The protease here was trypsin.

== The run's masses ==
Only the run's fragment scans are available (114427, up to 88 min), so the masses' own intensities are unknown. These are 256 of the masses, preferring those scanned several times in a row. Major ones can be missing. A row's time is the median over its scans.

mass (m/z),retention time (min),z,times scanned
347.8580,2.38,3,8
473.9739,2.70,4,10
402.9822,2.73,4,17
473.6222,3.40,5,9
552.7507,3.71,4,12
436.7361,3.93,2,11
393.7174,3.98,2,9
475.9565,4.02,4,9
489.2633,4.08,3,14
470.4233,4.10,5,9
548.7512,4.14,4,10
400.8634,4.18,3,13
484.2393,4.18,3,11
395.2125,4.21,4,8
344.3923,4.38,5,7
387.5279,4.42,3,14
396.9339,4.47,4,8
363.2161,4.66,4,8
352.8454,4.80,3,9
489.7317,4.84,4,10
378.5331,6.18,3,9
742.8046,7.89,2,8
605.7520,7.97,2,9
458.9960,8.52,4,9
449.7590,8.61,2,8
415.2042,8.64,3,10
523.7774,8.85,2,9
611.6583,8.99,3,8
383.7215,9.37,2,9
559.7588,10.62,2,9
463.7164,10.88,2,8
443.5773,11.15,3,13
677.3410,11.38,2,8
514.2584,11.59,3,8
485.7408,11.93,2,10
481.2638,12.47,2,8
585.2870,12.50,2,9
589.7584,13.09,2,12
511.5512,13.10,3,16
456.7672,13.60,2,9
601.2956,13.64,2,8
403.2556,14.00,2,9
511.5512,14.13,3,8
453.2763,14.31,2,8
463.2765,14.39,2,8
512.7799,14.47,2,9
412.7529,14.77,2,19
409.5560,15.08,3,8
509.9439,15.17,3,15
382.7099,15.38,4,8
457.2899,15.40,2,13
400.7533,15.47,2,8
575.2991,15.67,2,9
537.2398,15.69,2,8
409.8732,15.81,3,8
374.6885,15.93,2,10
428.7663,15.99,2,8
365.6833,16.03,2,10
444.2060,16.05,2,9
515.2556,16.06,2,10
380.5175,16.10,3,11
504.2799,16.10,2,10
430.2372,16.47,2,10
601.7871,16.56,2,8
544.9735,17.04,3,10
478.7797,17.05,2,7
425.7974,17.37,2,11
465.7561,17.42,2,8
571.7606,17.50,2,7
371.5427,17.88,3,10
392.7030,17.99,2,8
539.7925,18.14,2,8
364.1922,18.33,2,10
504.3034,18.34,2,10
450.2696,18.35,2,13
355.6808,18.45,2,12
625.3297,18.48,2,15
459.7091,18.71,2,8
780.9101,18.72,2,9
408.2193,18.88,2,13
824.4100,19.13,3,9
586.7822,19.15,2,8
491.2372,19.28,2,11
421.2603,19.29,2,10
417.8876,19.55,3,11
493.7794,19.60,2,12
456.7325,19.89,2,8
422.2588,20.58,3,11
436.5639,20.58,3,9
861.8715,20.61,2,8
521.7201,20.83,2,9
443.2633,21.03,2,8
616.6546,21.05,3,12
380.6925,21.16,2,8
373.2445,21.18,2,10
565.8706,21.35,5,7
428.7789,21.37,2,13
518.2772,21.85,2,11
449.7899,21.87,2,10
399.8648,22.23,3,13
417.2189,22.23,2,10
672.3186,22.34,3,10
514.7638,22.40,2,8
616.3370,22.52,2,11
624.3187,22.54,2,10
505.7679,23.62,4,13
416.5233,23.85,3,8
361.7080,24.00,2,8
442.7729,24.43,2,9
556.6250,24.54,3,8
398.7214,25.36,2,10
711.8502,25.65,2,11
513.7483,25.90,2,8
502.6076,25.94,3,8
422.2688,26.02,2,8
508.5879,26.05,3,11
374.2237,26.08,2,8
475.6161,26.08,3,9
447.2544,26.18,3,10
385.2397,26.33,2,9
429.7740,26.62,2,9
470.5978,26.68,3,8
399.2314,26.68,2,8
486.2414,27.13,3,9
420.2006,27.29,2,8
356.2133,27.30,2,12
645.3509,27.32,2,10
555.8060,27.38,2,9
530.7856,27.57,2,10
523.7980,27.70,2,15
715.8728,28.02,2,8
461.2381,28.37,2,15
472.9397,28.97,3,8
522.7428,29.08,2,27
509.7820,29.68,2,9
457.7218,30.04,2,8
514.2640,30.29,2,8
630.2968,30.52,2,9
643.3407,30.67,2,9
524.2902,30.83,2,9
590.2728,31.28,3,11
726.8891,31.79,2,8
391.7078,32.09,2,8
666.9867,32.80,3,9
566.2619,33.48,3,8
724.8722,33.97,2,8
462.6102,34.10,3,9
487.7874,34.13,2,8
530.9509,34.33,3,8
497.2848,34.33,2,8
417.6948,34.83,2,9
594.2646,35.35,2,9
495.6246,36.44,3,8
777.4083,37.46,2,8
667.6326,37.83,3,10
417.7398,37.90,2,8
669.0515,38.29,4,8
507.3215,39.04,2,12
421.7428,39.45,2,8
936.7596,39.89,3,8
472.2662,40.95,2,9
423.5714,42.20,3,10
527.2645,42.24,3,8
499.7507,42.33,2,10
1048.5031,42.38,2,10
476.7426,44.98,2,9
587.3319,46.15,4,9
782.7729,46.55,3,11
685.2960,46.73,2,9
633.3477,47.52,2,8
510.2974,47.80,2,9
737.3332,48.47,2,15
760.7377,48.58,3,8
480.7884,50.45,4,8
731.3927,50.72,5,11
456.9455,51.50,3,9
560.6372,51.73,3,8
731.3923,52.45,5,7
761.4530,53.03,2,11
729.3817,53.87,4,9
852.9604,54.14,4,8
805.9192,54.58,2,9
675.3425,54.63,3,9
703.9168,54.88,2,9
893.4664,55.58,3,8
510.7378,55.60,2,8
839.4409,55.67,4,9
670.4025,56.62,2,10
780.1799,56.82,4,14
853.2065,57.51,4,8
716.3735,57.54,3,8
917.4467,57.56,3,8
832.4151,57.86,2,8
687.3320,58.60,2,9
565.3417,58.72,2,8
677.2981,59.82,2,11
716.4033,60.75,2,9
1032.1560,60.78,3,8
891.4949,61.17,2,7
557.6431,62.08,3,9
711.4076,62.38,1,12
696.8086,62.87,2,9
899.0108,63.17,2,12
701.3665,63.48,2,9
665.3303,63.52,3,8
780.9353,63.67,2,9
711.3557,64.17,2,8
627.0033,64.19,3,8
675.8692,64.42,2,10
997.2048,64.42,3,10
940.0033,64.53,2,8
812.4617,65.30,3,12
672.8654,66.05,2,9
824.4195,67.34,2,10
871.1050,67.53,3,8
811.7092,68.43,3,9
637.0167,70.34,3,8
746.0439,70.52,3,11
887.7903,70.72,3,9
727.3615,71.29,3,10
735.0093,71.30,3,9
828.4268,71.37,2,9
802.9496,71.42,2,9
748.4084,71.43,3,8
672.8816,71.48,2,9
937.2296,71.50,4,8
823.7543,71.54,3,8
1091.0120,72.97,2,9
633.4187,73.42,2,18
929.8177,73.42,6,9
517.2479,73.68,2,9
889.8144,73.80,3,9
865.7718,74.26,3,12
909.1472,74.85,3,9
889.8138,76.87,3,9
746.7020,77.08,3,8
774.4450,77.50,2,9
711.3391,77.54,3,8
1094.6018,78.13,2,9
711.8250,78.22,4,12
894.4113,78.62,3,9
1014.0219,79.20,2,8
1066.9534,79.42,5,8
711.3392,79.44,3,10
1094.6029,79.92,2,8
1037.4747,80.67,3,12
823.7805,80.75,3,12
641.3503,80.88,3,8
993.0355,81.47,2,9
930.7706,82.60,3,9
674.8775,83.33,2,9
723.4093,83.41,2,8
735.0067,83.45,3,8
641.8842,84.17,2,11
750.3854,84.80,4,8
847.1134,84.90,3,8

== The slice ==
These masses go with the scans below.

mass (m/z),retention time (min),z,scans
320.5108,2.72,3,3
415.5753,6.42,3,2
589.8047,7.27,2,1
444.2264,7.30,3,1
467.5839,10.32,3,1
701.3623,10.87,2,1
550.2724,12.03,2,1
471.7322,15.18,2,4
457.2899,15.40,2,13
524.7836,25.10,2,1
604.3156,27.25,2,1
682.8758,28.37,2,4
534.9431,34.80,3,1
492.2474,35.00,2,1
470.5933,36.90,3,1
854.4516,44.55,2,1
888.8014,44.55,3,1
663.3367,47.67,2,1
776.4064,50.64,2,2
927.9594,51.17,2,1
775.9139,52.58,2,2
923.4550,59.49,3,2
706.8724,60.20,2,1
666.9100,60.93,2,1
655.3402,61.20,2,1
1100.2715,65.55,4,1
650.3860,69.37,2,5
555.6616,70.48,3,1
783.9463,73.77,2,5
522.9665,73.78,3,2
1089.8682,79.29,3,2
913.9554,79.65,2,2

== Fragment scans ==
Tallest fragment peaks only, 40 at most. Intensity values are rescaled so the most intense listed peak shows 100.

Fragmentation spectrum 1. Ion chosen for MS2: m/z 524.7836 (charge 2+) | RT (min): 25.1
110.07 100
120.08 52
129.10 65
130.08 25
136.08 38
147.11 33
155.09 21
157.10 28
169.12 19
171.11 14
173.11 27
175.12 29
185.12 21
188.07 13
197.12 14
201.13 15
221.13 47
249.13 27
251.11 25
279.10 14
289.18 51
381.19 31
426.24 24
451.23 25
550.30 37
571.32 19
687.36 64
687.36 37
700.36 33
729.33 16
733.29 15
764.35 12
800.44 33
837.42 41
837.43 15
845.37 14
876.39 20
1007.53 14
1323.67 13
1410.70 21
Peak assignments: 175.12 = y1; 451.23 = y3; 550.30 = y4; 687.36 = y5; 800.44 = y6; 249.13 = b2; 221.13 = a2; 110.07 = Imm-H; 120.08 = Imm-F
Peptide: TFIHVFER
Probability: 0.99

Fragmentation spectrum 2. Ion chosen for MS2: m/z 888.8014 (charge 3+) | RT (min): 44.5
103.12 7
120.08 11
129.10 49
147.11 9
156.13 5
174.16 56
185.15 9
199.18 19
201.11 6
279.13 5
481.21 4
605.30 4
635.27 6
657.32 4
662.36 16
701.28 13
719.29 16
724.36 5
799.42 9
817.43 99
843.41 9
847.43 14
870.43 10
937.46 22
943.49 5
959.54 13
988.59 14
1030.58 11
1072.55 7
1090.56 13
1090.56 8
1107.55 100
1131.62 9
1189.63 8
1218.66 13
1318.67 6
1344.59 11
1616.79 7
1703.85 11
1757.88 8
Peak assignments: 959.54 = y9; 1030.58 = y10; 1131.62 = y11; 1218.66 = y12; 662.36 = b6; 943.49 = b9; 1090.56 = b10; 1189.63 = b11; 1318.67 = b12; 129.10 = y1-H2O; 1072.55 = b10-H2O; 1616.79 = b15-H2O; 120.08 = Imm-F
Peptide: KPIHADPPSFVEQSTAAEVLETGIK
Probability: 0.90

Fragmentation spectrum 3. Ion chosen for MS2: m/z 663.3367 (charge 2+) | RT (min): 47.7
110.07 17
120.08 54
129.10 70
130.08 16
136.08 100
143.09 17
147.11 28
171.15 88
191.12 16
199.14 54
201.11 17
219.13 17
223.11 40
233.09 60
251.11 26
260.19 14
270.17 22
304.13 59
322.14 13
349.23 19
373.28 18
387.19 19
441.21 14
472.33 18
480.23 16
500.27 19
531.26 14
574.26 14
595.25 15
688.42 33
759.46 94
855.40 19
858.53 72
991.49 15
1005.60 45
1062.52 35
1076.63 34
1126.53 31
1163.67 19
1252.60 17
Peak assignments: 147.11 = y1; 480.23 = y3; 595.25 = y4; 855.40 = y6; 1126.53 = y9; 199.14 = b2; 129.10 = y1-H2O; 531.26 = y4-CH4SO; 991.49 = y8-CH4SO; 1062.52 = y9-CH4SO; 120.08 = Imm-F
Peptide: VVAAEFIDWM[Oxidation]K picked at isotope +1
Probability: 0.95
Other possibilities: VVAAEFIDW[Oxidation]MK picked at isotope +1 [0.05]

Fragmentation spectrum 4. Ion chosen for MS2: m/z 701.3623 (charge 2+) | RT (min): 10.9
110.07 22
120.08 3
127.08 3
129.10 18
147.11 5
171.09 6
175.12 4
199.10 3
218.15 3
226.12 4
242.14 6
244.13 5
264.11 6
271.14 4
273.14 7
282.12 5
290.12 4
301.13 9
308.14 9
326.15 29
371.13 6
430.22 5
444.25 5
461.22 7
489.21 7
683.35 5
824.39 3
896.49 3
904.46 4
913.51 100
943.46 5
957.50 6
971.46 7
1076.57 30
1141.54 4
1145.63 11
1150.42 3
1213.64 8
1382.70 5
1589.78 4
Peak assignments: 175.12 = y1; 913.51 = y8; 1076.57 = y9; 1213.64 = y10; 326.15 = b3; 489.21 = b4; 308.14 = b3-H2O; 461.22 = a4; 273.14 = internal-HY-CO; 301.13 = internal-HY; 110.07 = Imm-H
Peptide: STHYPNEIIATR
Probability: 0.90

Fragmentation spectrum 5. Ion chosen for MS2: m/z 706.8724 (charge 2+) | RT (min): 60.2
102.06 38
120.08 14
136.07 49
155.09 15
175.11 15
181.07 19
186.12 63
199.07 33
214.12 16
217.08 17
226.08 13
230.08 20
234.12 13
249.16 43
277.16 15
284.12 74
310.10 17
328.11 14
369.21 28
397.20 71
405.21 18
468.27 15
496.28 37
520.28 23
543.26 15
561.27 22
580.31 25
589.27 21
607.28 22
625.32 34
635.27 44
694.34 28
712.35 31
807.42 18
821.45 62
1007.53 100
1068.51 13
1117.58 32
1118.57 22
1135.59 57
Peak assignments: 580.31 = y4; 821.45 = y6; 1007.53 = y7; 1135.59 = y8; 277.16 = b2; 405.21 = b3; 1117.58 = y8-H2O; 1118.57 = y8-NH3; 249.16 = a2; 102.06 = Imm-E; 136.07 = Imm-Y
Peptide: LYQWLQEYLR picked at isotope +1
Probability: 0.80

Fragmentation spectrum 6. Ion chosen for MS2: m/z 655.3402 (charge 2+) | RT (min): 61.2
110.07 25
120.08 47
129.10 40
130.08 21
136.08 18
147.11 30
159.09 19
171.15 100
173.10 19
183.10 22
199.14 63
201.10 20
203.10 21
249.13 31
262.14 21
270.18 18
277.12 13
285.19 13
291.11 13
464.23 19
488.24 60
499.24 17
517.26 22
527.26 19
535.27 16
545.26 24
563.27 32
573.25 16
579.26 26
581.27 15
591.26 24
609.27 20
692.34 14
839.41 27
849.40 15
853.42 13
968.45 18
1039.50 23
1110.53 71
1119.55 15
Peak assignments: 464.23 = y3; 579.26 = y4; 692.34 = y5; 839.41 = y6; 968.45 = y7; 1039.50 = y8; 1110.53 = y9; 199.14 = b2; 270.18 = b3; 171.15 = a2; 120.08 = Imm-F; 159.09 = Imm-W
Peptide: VVAAEFIDWMK picked at isotope +1
Probability: 0.99

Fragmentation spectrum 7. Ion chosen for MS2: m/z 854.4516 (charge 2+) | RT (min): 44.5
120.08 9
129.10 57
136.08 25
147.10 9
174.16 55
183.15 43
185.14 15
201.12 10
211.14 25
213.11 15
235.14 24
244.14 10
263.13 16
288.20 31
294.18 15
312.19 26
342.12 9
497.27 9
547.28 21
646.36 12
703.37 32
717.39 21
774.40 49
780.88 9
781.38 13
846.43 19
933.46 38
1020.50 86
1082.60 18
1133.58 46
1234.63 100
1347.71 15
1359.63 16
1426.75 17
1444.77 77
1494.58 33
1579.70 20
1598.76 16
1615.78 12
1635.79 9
Peak assignments: 288.20 = y2; 547.28 = y5; 646.36 = y6; 717.39 = y7; 846.43 = y8; 933.46 = y9; 1020.50 = y10; 1133.58 = y11; 1234.63 = y12; 1347.71 = y13; 1444.77 = y14; 1426.75 = y14-H2O; 235.14 = a2; 183.15 = internal-PI-CO; 201.12 = internal-LS; 211.14 = internal-PI; 294.18 = internal-PIT-H2O; 312.19 = internal-PIT; 136.08 = Imm-Y
Peptide: VYPITLSSEAVGSDLR picked at isotope +1
Probability: 0.99

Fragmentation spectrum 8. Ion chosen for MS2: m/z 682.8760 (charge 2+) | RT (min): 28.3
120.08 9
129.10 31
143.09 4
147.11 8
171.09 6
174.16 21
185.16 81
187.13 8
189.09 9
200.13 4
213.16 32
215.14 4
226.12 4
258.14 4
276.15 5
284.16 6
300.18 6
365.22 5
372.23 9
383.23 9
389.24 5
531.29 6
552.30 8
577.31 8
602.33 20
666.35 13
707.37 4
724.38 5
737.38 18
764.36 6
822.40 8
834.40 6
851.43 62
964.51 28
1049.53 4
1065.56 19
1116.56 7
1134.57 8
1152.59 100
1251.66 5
Peak assignments: 147.11 = y1; 276.15 = y2; 389.24 = y3; 552.30 = y4; 666.35 = y5; 737.38 = y6; 851.43 = y7; 964.51 = y8; 1065.56 = y9; 1152.59 = y10; 1251.66 = y11; 213.16 = b2; 129.10 = y1-H2O; 258.14 = y2-H2O; 834.40 = y7-NH3; 1134.57 = y10-H2O; 383.23 = b4-H2O; 185.16 = a2; 189.09 = internal-ST; 215.14 = internal-TI
Peptide: LVSTINANYLEK
Probability: 0.99

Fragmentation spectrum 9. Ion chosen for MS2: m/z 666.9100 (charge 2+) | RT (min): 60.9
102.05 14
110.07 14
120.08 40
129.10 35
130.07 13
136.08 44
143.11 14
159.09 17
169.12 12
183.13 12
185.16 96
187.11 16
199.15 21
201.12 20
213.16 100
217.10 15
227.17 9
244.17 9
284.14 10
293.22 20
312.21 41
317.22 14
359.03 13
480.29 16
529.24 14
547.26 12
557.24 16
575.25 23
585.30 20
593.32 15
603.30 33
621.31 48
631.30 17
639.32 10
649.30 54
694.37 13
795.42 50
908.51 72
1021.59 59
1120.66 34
Peak assignments: 317.22 = y3; 480.29 = y4; 694.37 = y6; 795.42 = y7; 908.51 = y8; 1021.59 = y9; 1120.66 = y10; 213.16 = b2; 185.16 = a2; 227.17 = internal-IL; 136.08 = Imm-Y
Peptide: VLVILTDVYGIK
Probability: 0.99

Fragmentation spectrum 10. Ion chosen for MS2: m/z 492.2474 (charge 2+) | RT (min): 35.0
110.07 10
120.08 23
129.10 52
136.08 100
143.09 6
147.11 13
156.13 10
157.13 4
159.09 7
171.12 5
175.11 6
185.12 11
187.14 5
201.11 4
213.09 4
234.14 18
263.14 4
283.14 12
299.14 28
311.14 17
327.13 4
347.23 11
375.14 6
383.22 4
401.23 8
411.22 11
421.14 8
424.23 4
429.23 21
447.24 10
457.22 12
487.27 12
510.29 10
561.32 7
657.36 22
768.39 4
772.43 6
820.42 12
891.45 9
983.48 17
Peak assignments: 234.14 = y2; 347.23 = y3; 510.29 = y4; 657.36 = y5; 820.42 = y6; 327.13 = b2; 129.10 = y1-H2O; 299.14 = a2; 983.48 = prec; 283.14 = internal-YF-CO; 311.14 = internal-YF; 424.23 = internal-FYL; 120.08 = Imm-F; 136.08 = Imm-Y
Peptide: YYFYLSK
Probability: 0.99

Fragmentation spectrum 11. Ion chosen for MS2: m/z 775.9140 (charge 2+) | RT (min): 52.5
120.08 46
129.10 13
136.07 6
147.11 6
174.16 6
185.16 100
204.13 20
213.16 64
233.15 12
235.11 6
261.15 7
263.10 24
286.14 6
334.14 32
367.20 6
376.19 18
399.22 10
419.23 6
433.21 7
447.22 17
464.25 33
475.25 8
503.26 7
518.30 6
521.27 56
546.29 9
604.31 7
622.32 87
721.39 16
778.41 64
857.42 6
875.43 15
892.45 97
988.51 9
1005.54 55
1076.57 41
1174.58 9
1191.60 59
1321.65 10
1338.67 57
Peak assignments: 147.11 = y1; 204.13 = y2; 367.20 = y3; 464.25 = y4; 521.27 = y5; 622.32 = y6; 721.39 = y7; 778.41 = y8; 892.45 = y9; 1005.54 = y10; 1076.57 = y11; 1191.60 = y12; 1338.67 = y13; 213.16 = b2; 475.25 = b4; 546.29 = b5; 129.10 = y1-H2O; 447.22 = y4-NH3; 604.31 = y6-H2O; 875.43 = y9-NH3; 988.51 = y10-NH3; 1174.58 = y12-NH3; 1321.65 = y13-NH3; 185.16 = a2; 518.30 = a5; 235.11 = internal-FD-CO; 263.10 = internal-FD; 334.14 = internal-FDA; 376.19 = internal-LFD; 120.08 = Imm-F; 136.07 = Imm-Y
Peptide: VLFDALNGVTGPYGK
Probability: 0.99

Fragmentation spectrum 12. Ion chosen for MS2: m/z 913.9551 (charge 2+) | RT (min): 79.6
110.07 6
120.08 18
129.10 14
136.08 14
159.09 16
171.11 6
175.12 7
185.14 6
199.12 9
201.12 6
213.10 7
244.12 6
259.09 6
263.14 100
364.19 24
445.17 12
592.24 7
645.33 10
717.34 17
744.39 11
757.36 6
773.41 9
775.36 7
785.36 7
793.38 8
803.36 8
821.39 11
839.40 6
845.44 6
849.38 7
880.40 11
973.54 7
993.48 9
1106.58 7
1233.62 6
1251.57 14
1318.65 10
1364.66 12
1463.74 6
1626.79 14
Peak assignments: 263.14 = y2; 364.19 = y3; 259.09 = b2; 445.17 = b3; 592.24 = b4; 1251.57 = b10; 1364.66 = b11; 171.11 = internal-GL; 201.12 = internal-VT; 645.33 = internal-PEFTGL; 120.08 = Imm-F; 159.09 = Imm-W
Peptide: Q[Deamidated]EWFKPEFTGLVTPF
Probability: 0.98

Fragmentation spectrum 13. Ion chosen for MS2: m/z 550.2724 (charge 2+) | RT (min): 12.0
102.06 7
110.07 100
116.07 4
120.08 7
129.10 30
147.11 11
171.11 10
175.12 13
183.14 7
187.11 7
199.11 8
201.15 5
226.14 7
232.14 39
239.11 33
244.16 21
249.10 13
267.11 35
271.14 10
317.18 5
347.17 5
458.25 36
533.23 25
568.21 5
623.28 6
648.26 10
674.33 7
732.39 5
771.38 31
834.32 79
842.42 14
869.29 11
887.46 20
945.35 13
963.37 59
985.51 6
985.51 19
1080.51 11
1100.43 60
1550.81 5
Peak assignments: none
Peptide: unassigned

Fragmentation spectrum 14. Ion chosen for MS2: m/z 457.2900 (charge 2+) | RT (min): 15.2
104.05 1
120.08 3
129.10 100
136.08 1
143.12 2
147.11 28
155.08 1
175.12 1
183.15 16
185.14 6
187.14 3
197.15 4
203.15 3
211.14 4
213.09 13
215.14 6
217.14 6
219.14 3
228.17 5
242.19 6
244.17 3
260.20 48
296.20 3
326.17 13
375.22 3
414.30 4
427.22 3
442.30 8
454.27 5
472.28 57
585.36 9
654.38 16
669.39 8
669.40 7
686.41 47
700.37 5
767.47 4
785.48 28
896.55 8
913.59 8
Peak assignments: 147.11 = y1; 375.22 = y3; 472.28 = y4; 585.36 = y5; 785.48 = y7; 242.19 = b2; 442.30 = b4; 767.47 = b7; 129.10 = y1-H2O; 454.27 = y4-H2O; 654.38 = y6-H2O; 326.17 = internal-PLD
Peptide: KLSIPLDK
Probability: 0.90
Other possibilities: KLSIPDLK [0.10]

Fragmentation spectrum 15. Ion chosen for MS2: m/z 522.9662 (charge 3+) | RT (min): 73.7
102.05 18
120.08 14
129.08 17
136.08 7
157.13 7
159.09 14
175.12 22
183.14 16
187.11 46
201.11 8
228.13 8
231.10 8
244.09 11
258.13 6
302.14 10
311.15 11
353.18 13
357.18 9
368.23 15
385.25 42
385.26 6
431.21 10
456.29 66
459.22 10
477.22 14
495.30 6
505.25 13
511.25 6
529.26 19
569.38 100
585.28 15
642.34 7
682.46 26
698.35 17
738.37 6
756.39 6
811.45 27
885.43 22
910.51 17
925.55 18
Peak assignments: 175.12 = y1; 385.26 = y3; 456.29 = y4; 569.38 = y5; 682.46 = y6; 925.55 = y8; 228.13 = b3; 529.26 = b6; 642.34 = b7; 756.39 = b8; 885.43 = b9; 368.23 = y3-NH3; 511.25 = b6-H2O; 738.37 = b8-H2O; 231.10 = internal-TE; 244.09 = internal-NE; 302.14 = internal-TEA; 357.18 = internal-INE; 102.05 = Imm-E
Peptide: AGVTEAINELLAPIR
Probability: 0.99

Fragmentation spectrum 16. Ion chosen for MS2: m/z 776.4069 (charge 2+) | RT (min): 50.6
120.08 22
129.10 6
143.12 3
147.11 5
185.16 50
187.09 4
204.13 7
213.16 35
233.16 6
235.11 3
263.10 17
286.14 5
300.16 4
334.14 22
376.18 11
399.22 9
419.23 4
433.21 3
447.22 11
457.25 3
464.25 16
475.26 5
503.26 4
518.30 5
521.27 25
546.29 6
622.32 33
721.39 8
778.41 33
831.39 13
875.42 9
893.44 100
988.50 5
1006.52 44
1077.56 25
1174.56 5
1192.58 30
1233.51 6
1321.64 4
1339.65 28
Relative to scan 11, the neutral mass is about 0.99 Da heavier. The peaks in common include that scan's b5, y1, y2, y4, y5, y6, y7 and y8. Shifted by that mass: that scan's y9 to 893.44, y10 to 1006.52, y11 to 1077.56, y12 to 1192.58, y13 to 1339.65.
Peak assignments: 147.11 = y1; 204.13 = y2; 464.25 = y4; 521.27 = y5; 622.32 = y6; 721.39 = y7; 778.41 = y8; 893.44 = y9; 447.22 = y9++; 1006.52 = y10; 1077.56 = y11; 1192.58 = y12; 1339.65 = y13; 213.16 = b2; 475.26 = b4; 546.29 = b5; 129.10 = y1-H2O; 875.42 = y9-H2O; 988.50 = y10-H2O; 1321.64 = y13-H2O; 457.25 = b4-H2O; 185.16 = a2; 518.30 = a5; 235.11 = internal-FD-CO; 263.10 = internal-FD; 286.14 = internal-LN[Deamidated]G; 300.16 = internal-DAL; 334.14 = internal-FDA; 120.08 = Imm-F
Peptide: VLFDALN[Deamidated]GVTGPYGK
Probability: 0.99

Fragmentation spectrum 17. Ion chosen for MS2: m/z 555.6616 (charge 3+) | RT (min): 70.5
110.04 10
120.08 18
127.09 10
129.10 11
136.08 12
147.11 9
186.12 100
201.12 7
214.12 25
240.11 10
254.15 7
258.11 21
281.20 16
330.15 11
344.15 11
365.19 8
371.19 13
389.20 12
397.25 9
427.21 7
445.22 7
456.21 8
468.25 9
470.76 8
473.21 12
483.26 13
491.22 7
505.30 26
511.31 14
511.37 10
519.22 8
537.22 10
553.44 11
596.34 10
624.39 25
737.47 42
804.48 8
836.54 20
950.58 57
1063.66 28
Peak assignments: 147.11 = y1; 397.25 = y3; 511.31 = y4; 624.39 = y5; 737.47 = y6; 836.54 = y7; 950.58 = y8; 1063.66 = y9; 214.12 = b2; 129.10 = y1-H2O; 186.12 = a2; 365.19 = internal-LNH; 389.20 = internal-SSTL
Peptide: NVSSTLINVLLNHIK
Probability: 0.99

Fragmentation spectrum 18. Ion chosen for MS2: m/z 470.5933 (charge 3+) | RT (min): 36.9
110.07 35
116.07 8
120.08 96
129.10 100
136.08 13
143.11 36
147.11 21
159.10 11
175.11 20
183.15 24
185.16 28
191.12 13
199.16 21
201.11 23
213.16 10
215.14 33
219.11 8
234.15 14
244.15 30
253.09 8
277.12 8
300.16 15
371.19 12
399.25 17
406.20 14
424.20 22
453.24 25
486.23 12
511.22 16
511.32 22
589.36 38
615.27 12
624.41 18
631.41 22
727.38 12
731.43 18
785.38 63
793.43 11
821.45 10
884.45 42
Peak assignments: 147.11 = y1; 234.15 = y2; 486.23 = y4; 615.27 = y5; 785.38 = y7; 884.45 = y8; 300.16 = b3; 215.14 = a2; 110.07 = Imm-H
Peptide: EIGLIVGIEHDSK
Probability: 0.99

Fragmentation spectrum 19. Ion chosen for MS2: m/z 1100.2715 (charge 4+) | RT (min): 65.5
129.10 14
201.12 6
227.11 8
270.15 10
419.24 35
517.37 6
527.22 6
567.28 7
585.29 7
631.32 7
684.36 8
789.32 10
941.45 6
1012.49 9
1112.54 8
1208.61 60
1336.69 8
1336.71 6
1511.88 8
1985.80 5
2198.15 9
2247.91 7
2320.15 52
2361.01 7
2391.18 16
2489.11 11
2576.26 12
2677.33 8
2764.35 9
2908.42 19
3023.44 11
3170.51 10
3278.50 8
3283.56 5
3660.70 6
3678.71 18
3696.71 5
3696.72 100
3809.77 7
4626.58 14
Peak assignments: 419.24 = y3; 631.32 = y5; 941.45 = y7; 1012.49 = y8; 1208.61 = y10; 1336.71 = y11; 2320.15 = y20; 2391.18 = y21; 2576.26 = y23; 2677.33 = y24; 2764.35 = y25; 2908.42 = y27; 3023.44 = y28; 3170.51 = y29; 3696.71 = y33; 3809.77 = y34; 201.12 = b2; 3678.71 = y33-H2O; 270.15 = b3-H2O; 684.36 = b7-H2O; 227.11 = internal-PE; 527.22 = internal-PEWN; 789.32 = internal-PEWNFD
Peptide: VTSVDSLPEWNFDGSSTGQAPGHDSDVYLKPVAFYPDPFR
Probability: 0.90

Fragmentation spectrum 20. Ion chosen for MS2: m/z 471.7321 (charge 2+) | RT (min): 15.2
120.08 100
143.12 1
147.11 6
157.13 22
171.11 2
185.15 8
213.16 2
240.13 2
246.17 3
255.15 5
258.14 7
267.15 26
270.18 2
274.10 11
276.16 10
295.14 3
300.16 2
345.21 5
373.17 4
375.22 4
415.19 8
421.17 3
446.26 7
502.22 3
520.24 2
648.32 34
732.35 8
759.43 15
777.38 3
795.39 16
Peak assignments: 147.11 = y1; 276.16 = y2; 375.22 = y3; 446.26 = y4; 648.32 = y6; 795.39 = y7; 295.14 = b2; 258.14 = y2-H2O; 777.38 = y7-H2O; 267.15 = a2; 143.12 = internal-AV-CO; 171.11 = internal-AV; 274.10 = internal-SDA; 300.16 = internal-AVE; 373.17 = internal-SDAV; 421.17 = internal-FSDA; 120.08 = Imm-F
Peptide: FFSDAVEK
Probability: 0.99

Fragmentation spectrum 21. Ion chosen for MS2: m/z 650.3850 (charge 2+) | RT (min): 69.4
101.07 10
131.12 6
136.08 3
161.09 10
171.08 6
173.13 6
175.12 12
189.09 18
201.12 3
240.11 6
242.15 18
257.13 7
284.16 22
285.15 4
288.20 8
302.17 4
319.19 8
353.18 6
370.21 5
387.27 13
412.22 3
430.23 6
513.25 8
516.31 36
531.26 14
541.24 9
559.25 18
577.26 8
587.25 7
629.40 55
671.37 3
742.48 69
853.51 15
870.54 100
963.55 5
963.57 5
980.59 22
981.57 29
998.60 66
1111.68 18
Peak assignments: 175.12 = y1; 288.20 = y2; 387.27 = y3; 516.31 = y4; 629.40 = y5; 742.48 = y6; 870.54 = y7; 998.60 = y8; 1111.68 = y9; 189.09 = b2; 302.17 = b3; 430.23 = b4; 671.37 = b6; 853.51 = y7-NH3; 980.59 = y8-H2O; 981.57 = y8-NH3; 284.16 = b3-H2O; 412.22 = b4-H2O; 161.09 = a2; 173.13 = internal-SL-CO; 201.12 = internal-SL; 242.15 = internal-LQ; 370.21 = internal-LQQ; 101.07 = Imm-Q
Peptide: TSLQQLIEVLR
Probability: 0.99

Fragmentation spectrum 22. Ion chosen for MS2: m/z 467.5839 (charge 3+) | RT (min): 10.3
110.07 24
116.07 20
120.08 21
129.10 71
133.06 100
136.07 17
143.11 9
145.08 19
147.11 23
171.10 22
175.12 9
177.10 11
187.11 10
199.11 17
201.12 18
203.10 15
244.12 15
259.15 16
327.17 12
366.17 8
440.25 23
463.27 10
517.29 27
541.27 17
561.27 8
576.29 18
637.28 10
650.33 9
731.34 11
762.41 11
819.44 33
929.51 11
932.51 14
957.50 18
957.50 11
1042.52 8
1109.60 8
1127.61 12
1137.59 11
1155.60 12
Peak assignments: none
Peptide: not identified

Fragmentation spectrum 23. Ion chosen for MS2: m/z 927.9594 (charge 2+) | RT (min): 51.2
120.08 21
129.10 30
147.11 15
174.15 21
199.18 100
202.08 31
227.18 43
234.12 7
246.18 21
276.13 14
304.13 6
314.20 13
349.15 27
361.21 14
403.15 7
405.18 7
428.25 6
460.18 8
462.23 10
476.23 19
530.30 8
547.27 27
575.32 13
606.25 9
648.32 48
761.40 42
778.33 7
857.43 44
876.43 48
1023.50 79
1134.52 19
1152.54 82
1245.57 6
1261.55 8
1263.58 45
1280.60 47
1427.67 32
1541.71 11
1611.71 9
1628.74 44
Peak assignments: 147.11 = y1; 246.18 = y2; 361.21 = y3; 476.23 = y4; 547.27 = y5; 648.32 = y6; 761.40 = y7; 876.43 = y8; 1023.50 = y9; 1152.54 = y10; 1280.60 = y11; 1427.67 = y12; 1541.71 = y13; 1628.74 = y14; 227.18 = b2; 428.25 = b4; 575.32 = b5; 129.10 = y1-H2O; 1134.52 = y10-H2O; 1263.58 = y11-NH3; 1611.71 = y14-NH3; 199.18 = a2; 202.08 = internal-SN; 276.13 = internal-FQ; 349.15 = internal-SNF; 403.15 = internal-TADD; 405.18 = internal-FQE; 462.23 = internal-ISNF; 120.08 = Imm-F
Peptide: IISNFQEFDLTADDVK
Probability: 0.99

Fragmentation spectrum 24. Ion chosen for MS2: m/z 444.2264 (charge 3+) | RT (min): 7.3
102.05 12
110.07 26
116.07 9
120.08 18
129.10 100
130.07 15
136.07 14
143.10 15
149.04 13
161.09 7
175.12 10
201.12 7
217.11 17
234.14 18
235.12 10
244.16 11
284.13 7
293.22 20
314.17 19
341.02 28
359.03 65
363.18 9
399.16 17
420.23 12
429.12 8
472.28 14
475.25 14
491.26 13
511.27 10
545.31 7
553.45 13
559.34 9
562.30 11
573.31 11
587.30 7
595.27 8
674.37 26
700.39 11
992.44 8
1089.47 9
Peak assignments: 234.14 = y2; 420.23 = y3; 491.26 = y4; 562.30 = y5; 992.44 = y9; 1089.47 = y10; 129.10 = y1-H2O; 102.05 = Imm-E
Peptide: LKPGEDEAAWSK
Probability: 0.90

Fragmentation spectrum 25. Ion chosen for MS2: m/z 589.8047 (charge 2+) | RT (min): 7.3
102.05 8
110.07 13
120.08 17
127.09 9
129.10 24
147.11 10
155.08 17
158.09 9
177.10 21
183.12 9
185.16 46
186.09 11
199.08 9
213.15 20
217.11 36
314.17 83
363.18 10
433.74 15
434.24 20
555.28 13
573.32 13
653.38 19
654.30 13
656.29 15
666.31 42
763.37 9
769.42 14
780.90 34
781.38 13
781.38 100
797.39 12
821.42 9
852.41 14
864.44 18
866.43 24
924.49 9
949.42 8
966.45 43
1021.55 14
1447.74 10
Peak assignments: 555.28 = y5; 781.38 = y7; 852.41 = y8; 966.45 = y9; 666.31 = y6-H2O; 763.37 = y7-H2O; 949.42 = y9-NH3; 185.16 = a2; 102.05 = Imm-E
Peptide: LVNAPEGSYTK
Probability: 0.90

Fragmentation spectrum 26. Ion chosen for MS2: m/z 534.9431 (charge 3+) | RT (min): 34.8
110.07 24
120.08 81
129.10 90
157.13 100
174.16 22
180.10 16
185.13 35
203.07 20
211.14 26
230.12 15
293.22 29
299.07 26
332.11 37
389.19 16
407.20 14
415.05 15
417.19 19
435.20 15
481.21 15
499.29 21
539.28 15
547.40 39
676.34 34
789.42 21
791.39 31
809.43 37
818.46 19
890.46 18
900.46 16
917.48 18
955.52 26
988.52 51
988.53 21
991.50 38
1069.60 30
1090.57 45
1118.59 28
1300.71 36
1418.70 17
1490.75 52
Peak assignments: 539.28 = y5; 676.34 = y6; 789.42 = y7; 917.48 = y8; 988.52 = y9; 1418.70 = y13; 185.13 = b2; 129.10 = y1-H2O; 900.46 = y8-NH3; 332.11 = internal-SDE; 110.07 = Imm-H; 120.08 = Imm-F
Peptide: ALSDEVAQIHAFSSK
Probability: 0.90

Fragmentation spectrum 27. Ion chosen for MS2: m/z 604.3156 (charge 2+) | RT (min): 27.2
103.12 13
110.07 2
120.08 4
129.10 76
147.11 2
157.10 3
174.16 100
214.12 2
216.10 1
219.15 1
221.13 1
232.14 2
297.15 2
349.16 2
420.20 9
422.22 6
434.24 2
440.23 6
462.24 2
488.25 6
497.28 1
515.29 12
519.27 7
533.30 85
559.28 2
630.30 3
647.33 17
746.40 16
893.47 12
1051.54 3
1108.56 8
Peak assignments: 232.14 = y2; 420.20 = y4; 519.27 = y5; 647.33 = y6; 746.40 = y7; 893.47 = y8; 1051.54 = y10; 1108.56 = y11; 157.10 = b2; 214.12 = b3; 462.24 = b5; 630.30 = y6-NH3; 297.15 = b4-H2O; 129.10 = a2; 434.24 = a5; 216.10 = internal-GGT; 120.08 = Imm-F
Peptide: VGGTFVQVGMGR
Probability: 0.99

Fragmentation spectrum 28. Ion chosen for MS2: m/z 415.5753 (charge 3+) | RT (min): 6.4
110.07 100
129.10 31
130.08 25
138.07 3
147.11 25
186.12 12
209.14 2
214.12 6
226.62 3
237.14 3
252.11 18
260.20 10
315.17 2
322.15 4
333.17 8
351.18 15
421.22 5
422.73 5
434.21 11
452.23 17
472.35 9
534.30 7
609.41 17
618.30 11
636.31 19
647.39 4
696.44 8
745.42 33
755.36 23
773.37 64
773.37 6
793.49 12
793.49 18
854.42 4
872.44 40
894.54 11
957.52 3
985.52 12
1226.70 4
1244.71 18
Peak assignments: 147.11 = y1; 260.20 = y2; 472.35 = y4; 609.41 = y5; 696.44 = y6; 793.49 = y7; 894.54 = y8; 252.11 = b2; 351.18 = b3; 452.23 = b4; 226.62 = b4++; 636.31 = b6; 773.37 = b7; 872.44 = b8; 985.52 = b9; 129.10 = y1-H2O; 130.08 = y1-NH3; 434.21 = b4-H2O; 618.30 = b6-H2O; 755.36 = b7-H2O; 854.42 = b8-H2O; 957.52 = a9; 1244.71 = prec; 209.14 = internal-HV-CO; 237.14 = internal-HV; 315.17 = internal-NVT; 421.22 = internal-PSHV; 534.30 = internal-PSHVL; 647.39 = internal-PSHVLL; 110.07 = Imm-H
Peptide: HNVTPSHVLLK
Probability: 0.99

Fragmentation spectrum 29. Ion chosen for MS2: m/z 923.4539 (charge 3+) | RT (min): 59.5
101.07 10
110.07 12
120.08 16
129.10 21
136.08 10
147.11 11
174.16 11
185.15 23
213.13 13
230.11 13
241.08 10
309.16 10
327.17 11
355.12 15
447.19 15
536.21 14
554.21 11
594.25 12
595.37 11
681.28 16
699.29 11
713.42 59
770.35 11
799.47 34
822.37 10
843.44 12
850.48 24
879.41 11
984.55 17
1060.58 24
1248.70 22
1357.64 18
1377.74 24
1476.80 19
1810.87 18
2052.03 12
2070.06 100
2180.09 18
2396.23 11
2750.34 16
Peak assignments: 713.42 = y6; 850.48 = y7; 1248.70 = y11; 1377.74 = y12; 1476.80 = y13; 2070.06 = y18; 2396.23 = y21; 699.29 = b6; 2052.03 = y18-H2O; 2180.09 = y19-H2O; 241.08 = b2-NH3; 355.12 = b3-H2O; 554.21 = b5-NH3; 681.28 = b6-H2O; 101.07 = a1; 230.11 = a2; 309.16 = internal-PTQ-H2O; 327.17 = internal-PTQ; 447.19 = internal-PGYE; 594.25 = internal-PGYEF; 110.07 = Imm-H; 120.08 = Imm-F; 136.08 = Imm-Y
Peptide: QEDPTQPGYEFVEGDLLHPIENIK
Probability: 0.90

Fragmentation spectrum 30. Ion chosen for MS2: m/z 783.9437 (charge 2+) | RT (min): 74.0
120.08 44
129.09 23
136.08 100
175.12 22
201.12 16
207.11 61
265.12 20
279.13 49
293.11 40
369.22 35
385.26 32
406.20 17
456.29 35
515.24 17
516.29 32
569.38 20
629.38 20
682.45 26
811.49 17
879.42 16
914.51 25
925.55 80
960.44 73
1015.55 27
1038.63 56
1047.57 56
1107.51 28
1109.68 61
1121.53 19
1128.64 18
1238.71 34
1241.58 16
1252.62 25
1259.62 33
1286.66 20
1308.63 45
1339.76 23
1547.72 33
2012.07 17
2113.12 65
The same neutral mass as scan 15, in a different charge state and at about the same time. Shared peaks include scan 15's y1, y3, y4, y5, y6 and y8.
Peak assignments: 175.12 = y1; 385.26 = y3; 456.29 = y4; 569.38 = y5; 682.45 = y6; 811.49 = y7; 925.55 = y8; 1038.63 = y9; 1109.68 = y10; 1238.71 = y11; 1339.76 = y12
Peptide: AGVTEAINELLAPIR
Probability: 0.99

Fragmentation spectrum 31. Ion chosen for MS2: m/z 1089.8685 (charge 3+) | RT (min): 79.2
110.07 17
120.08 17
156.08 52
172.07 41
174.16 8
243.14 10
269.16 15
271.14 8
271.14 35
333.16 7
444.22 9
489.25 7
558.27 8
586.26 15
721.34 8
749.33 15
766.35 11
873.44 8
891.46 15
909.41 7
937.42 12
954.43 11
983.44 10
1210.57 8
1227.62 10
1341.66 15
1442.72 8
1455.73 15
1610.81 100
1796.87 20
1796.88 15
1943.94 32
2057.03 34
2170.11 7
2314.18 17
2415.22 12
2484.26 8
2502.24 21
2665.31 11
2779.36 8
Peak assignments: 156.08 = y1; 269.16 = y2; 891.46 = y7; 1227.62 = y10; 1341.66 = y11; 1442.72 = y12; 1610.81 = y14; 1796.87 = y16; 1943.94 = y17; 2057.03 = y18; 2170.11 = y19; 2314.18 = y21; 2415.22 = y22; 2502.24 = y23; 2665.31 = y24; 2779.36 = y25; 172.07 = b2; 271.14 = b3; 489.25 = b5; 766.35 = b7; 954.43 = b9; 586.26 = b6-NH3; 749.33 = b7-NH3; 333.16 = internal-FAN; 110.07 = Imm-H; 120.08 = Imm-F
Peptide: GNVFANYSTGSILFGEPATNAQHSFFQLIH
Probability: 0.50
Other possibilities: GNVFANYSTGSILFGEPATNAQHSFFQLLH [0.50]

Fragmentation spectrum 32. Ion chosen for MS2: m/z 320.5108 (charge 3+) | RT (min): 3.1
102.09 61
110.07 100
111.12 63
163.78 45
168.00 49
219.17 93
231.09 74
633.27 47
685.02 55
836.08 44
Peak assignments: 633.27 = y5
Peptide: VVKEEEAR
Probability: 0.40

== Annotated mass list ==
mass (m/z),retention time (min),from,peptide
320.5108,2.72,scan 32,VVKEEEAR (only a guess)
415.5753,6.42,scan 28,HNVTPSHVLLK
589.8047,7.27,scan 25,LVNAPEGSYTK
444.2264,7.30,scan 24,LKPGEDEAAWSK
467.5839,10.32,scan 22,unknown
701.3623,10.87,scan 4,STHYPNEIIATR
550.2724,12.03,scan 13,unknown
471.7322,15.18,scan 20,FFSDAVEK
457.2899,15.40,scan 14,KLSIPLDK
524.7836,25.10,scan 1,TFIHVFER
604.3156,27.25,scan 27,VGGTFVQVGMGR
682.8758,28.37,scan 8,LVSTINANYLEK
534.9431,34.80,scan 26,ALSDEVAQIHAFSSK
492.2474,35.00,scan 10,YYFYLSK
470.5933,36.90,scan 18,EIGLIVGIEHDSK
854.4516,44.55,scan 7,VYPITLSSEAVGSDLR picked at isotope +1
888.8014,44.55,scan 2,KPIHADPPSFVEQSTAAEVLETGIK
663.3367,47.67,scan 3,VVAAEFIDWM[Oxidation]K picked at isotope +1 (site uncertain)
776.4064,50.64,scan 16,VLFDALN[Deamidated]GVTGPYGK
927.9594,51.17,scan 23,IISNFQEFDLTADDVK
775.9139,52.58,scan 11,VLFDALNGVTGPYGK
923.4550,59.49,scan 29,QEDPTQPGYEFVEGDLLHPIENIK
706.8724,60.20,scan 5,LYQWLQEYLR picked at isotope +1 (uncertain)
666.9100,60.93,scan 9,VLVILTDVYGIK
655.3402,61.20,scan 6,VVAAEFIDWMK picked at isotope +1
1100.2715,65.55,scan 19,VTSVDSLPEWNFDGSSTGQAPGHDSDVYLKPVAFYPDPFR
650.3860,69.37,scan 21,TSLQQLIEVLR
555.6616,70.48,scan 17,NVSSTLINVLLNHIK
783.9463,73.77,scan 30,AGVTEAINELLAPIR
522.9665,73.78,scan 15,AGVTEAINELLAPIR
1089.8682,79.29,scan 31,GNVFANYSTGSILFGEPATNAQHSFFQLIH (I or L uncertain)
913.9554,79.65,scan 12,Q[Deamidated]EWFKPEFTGLVTPF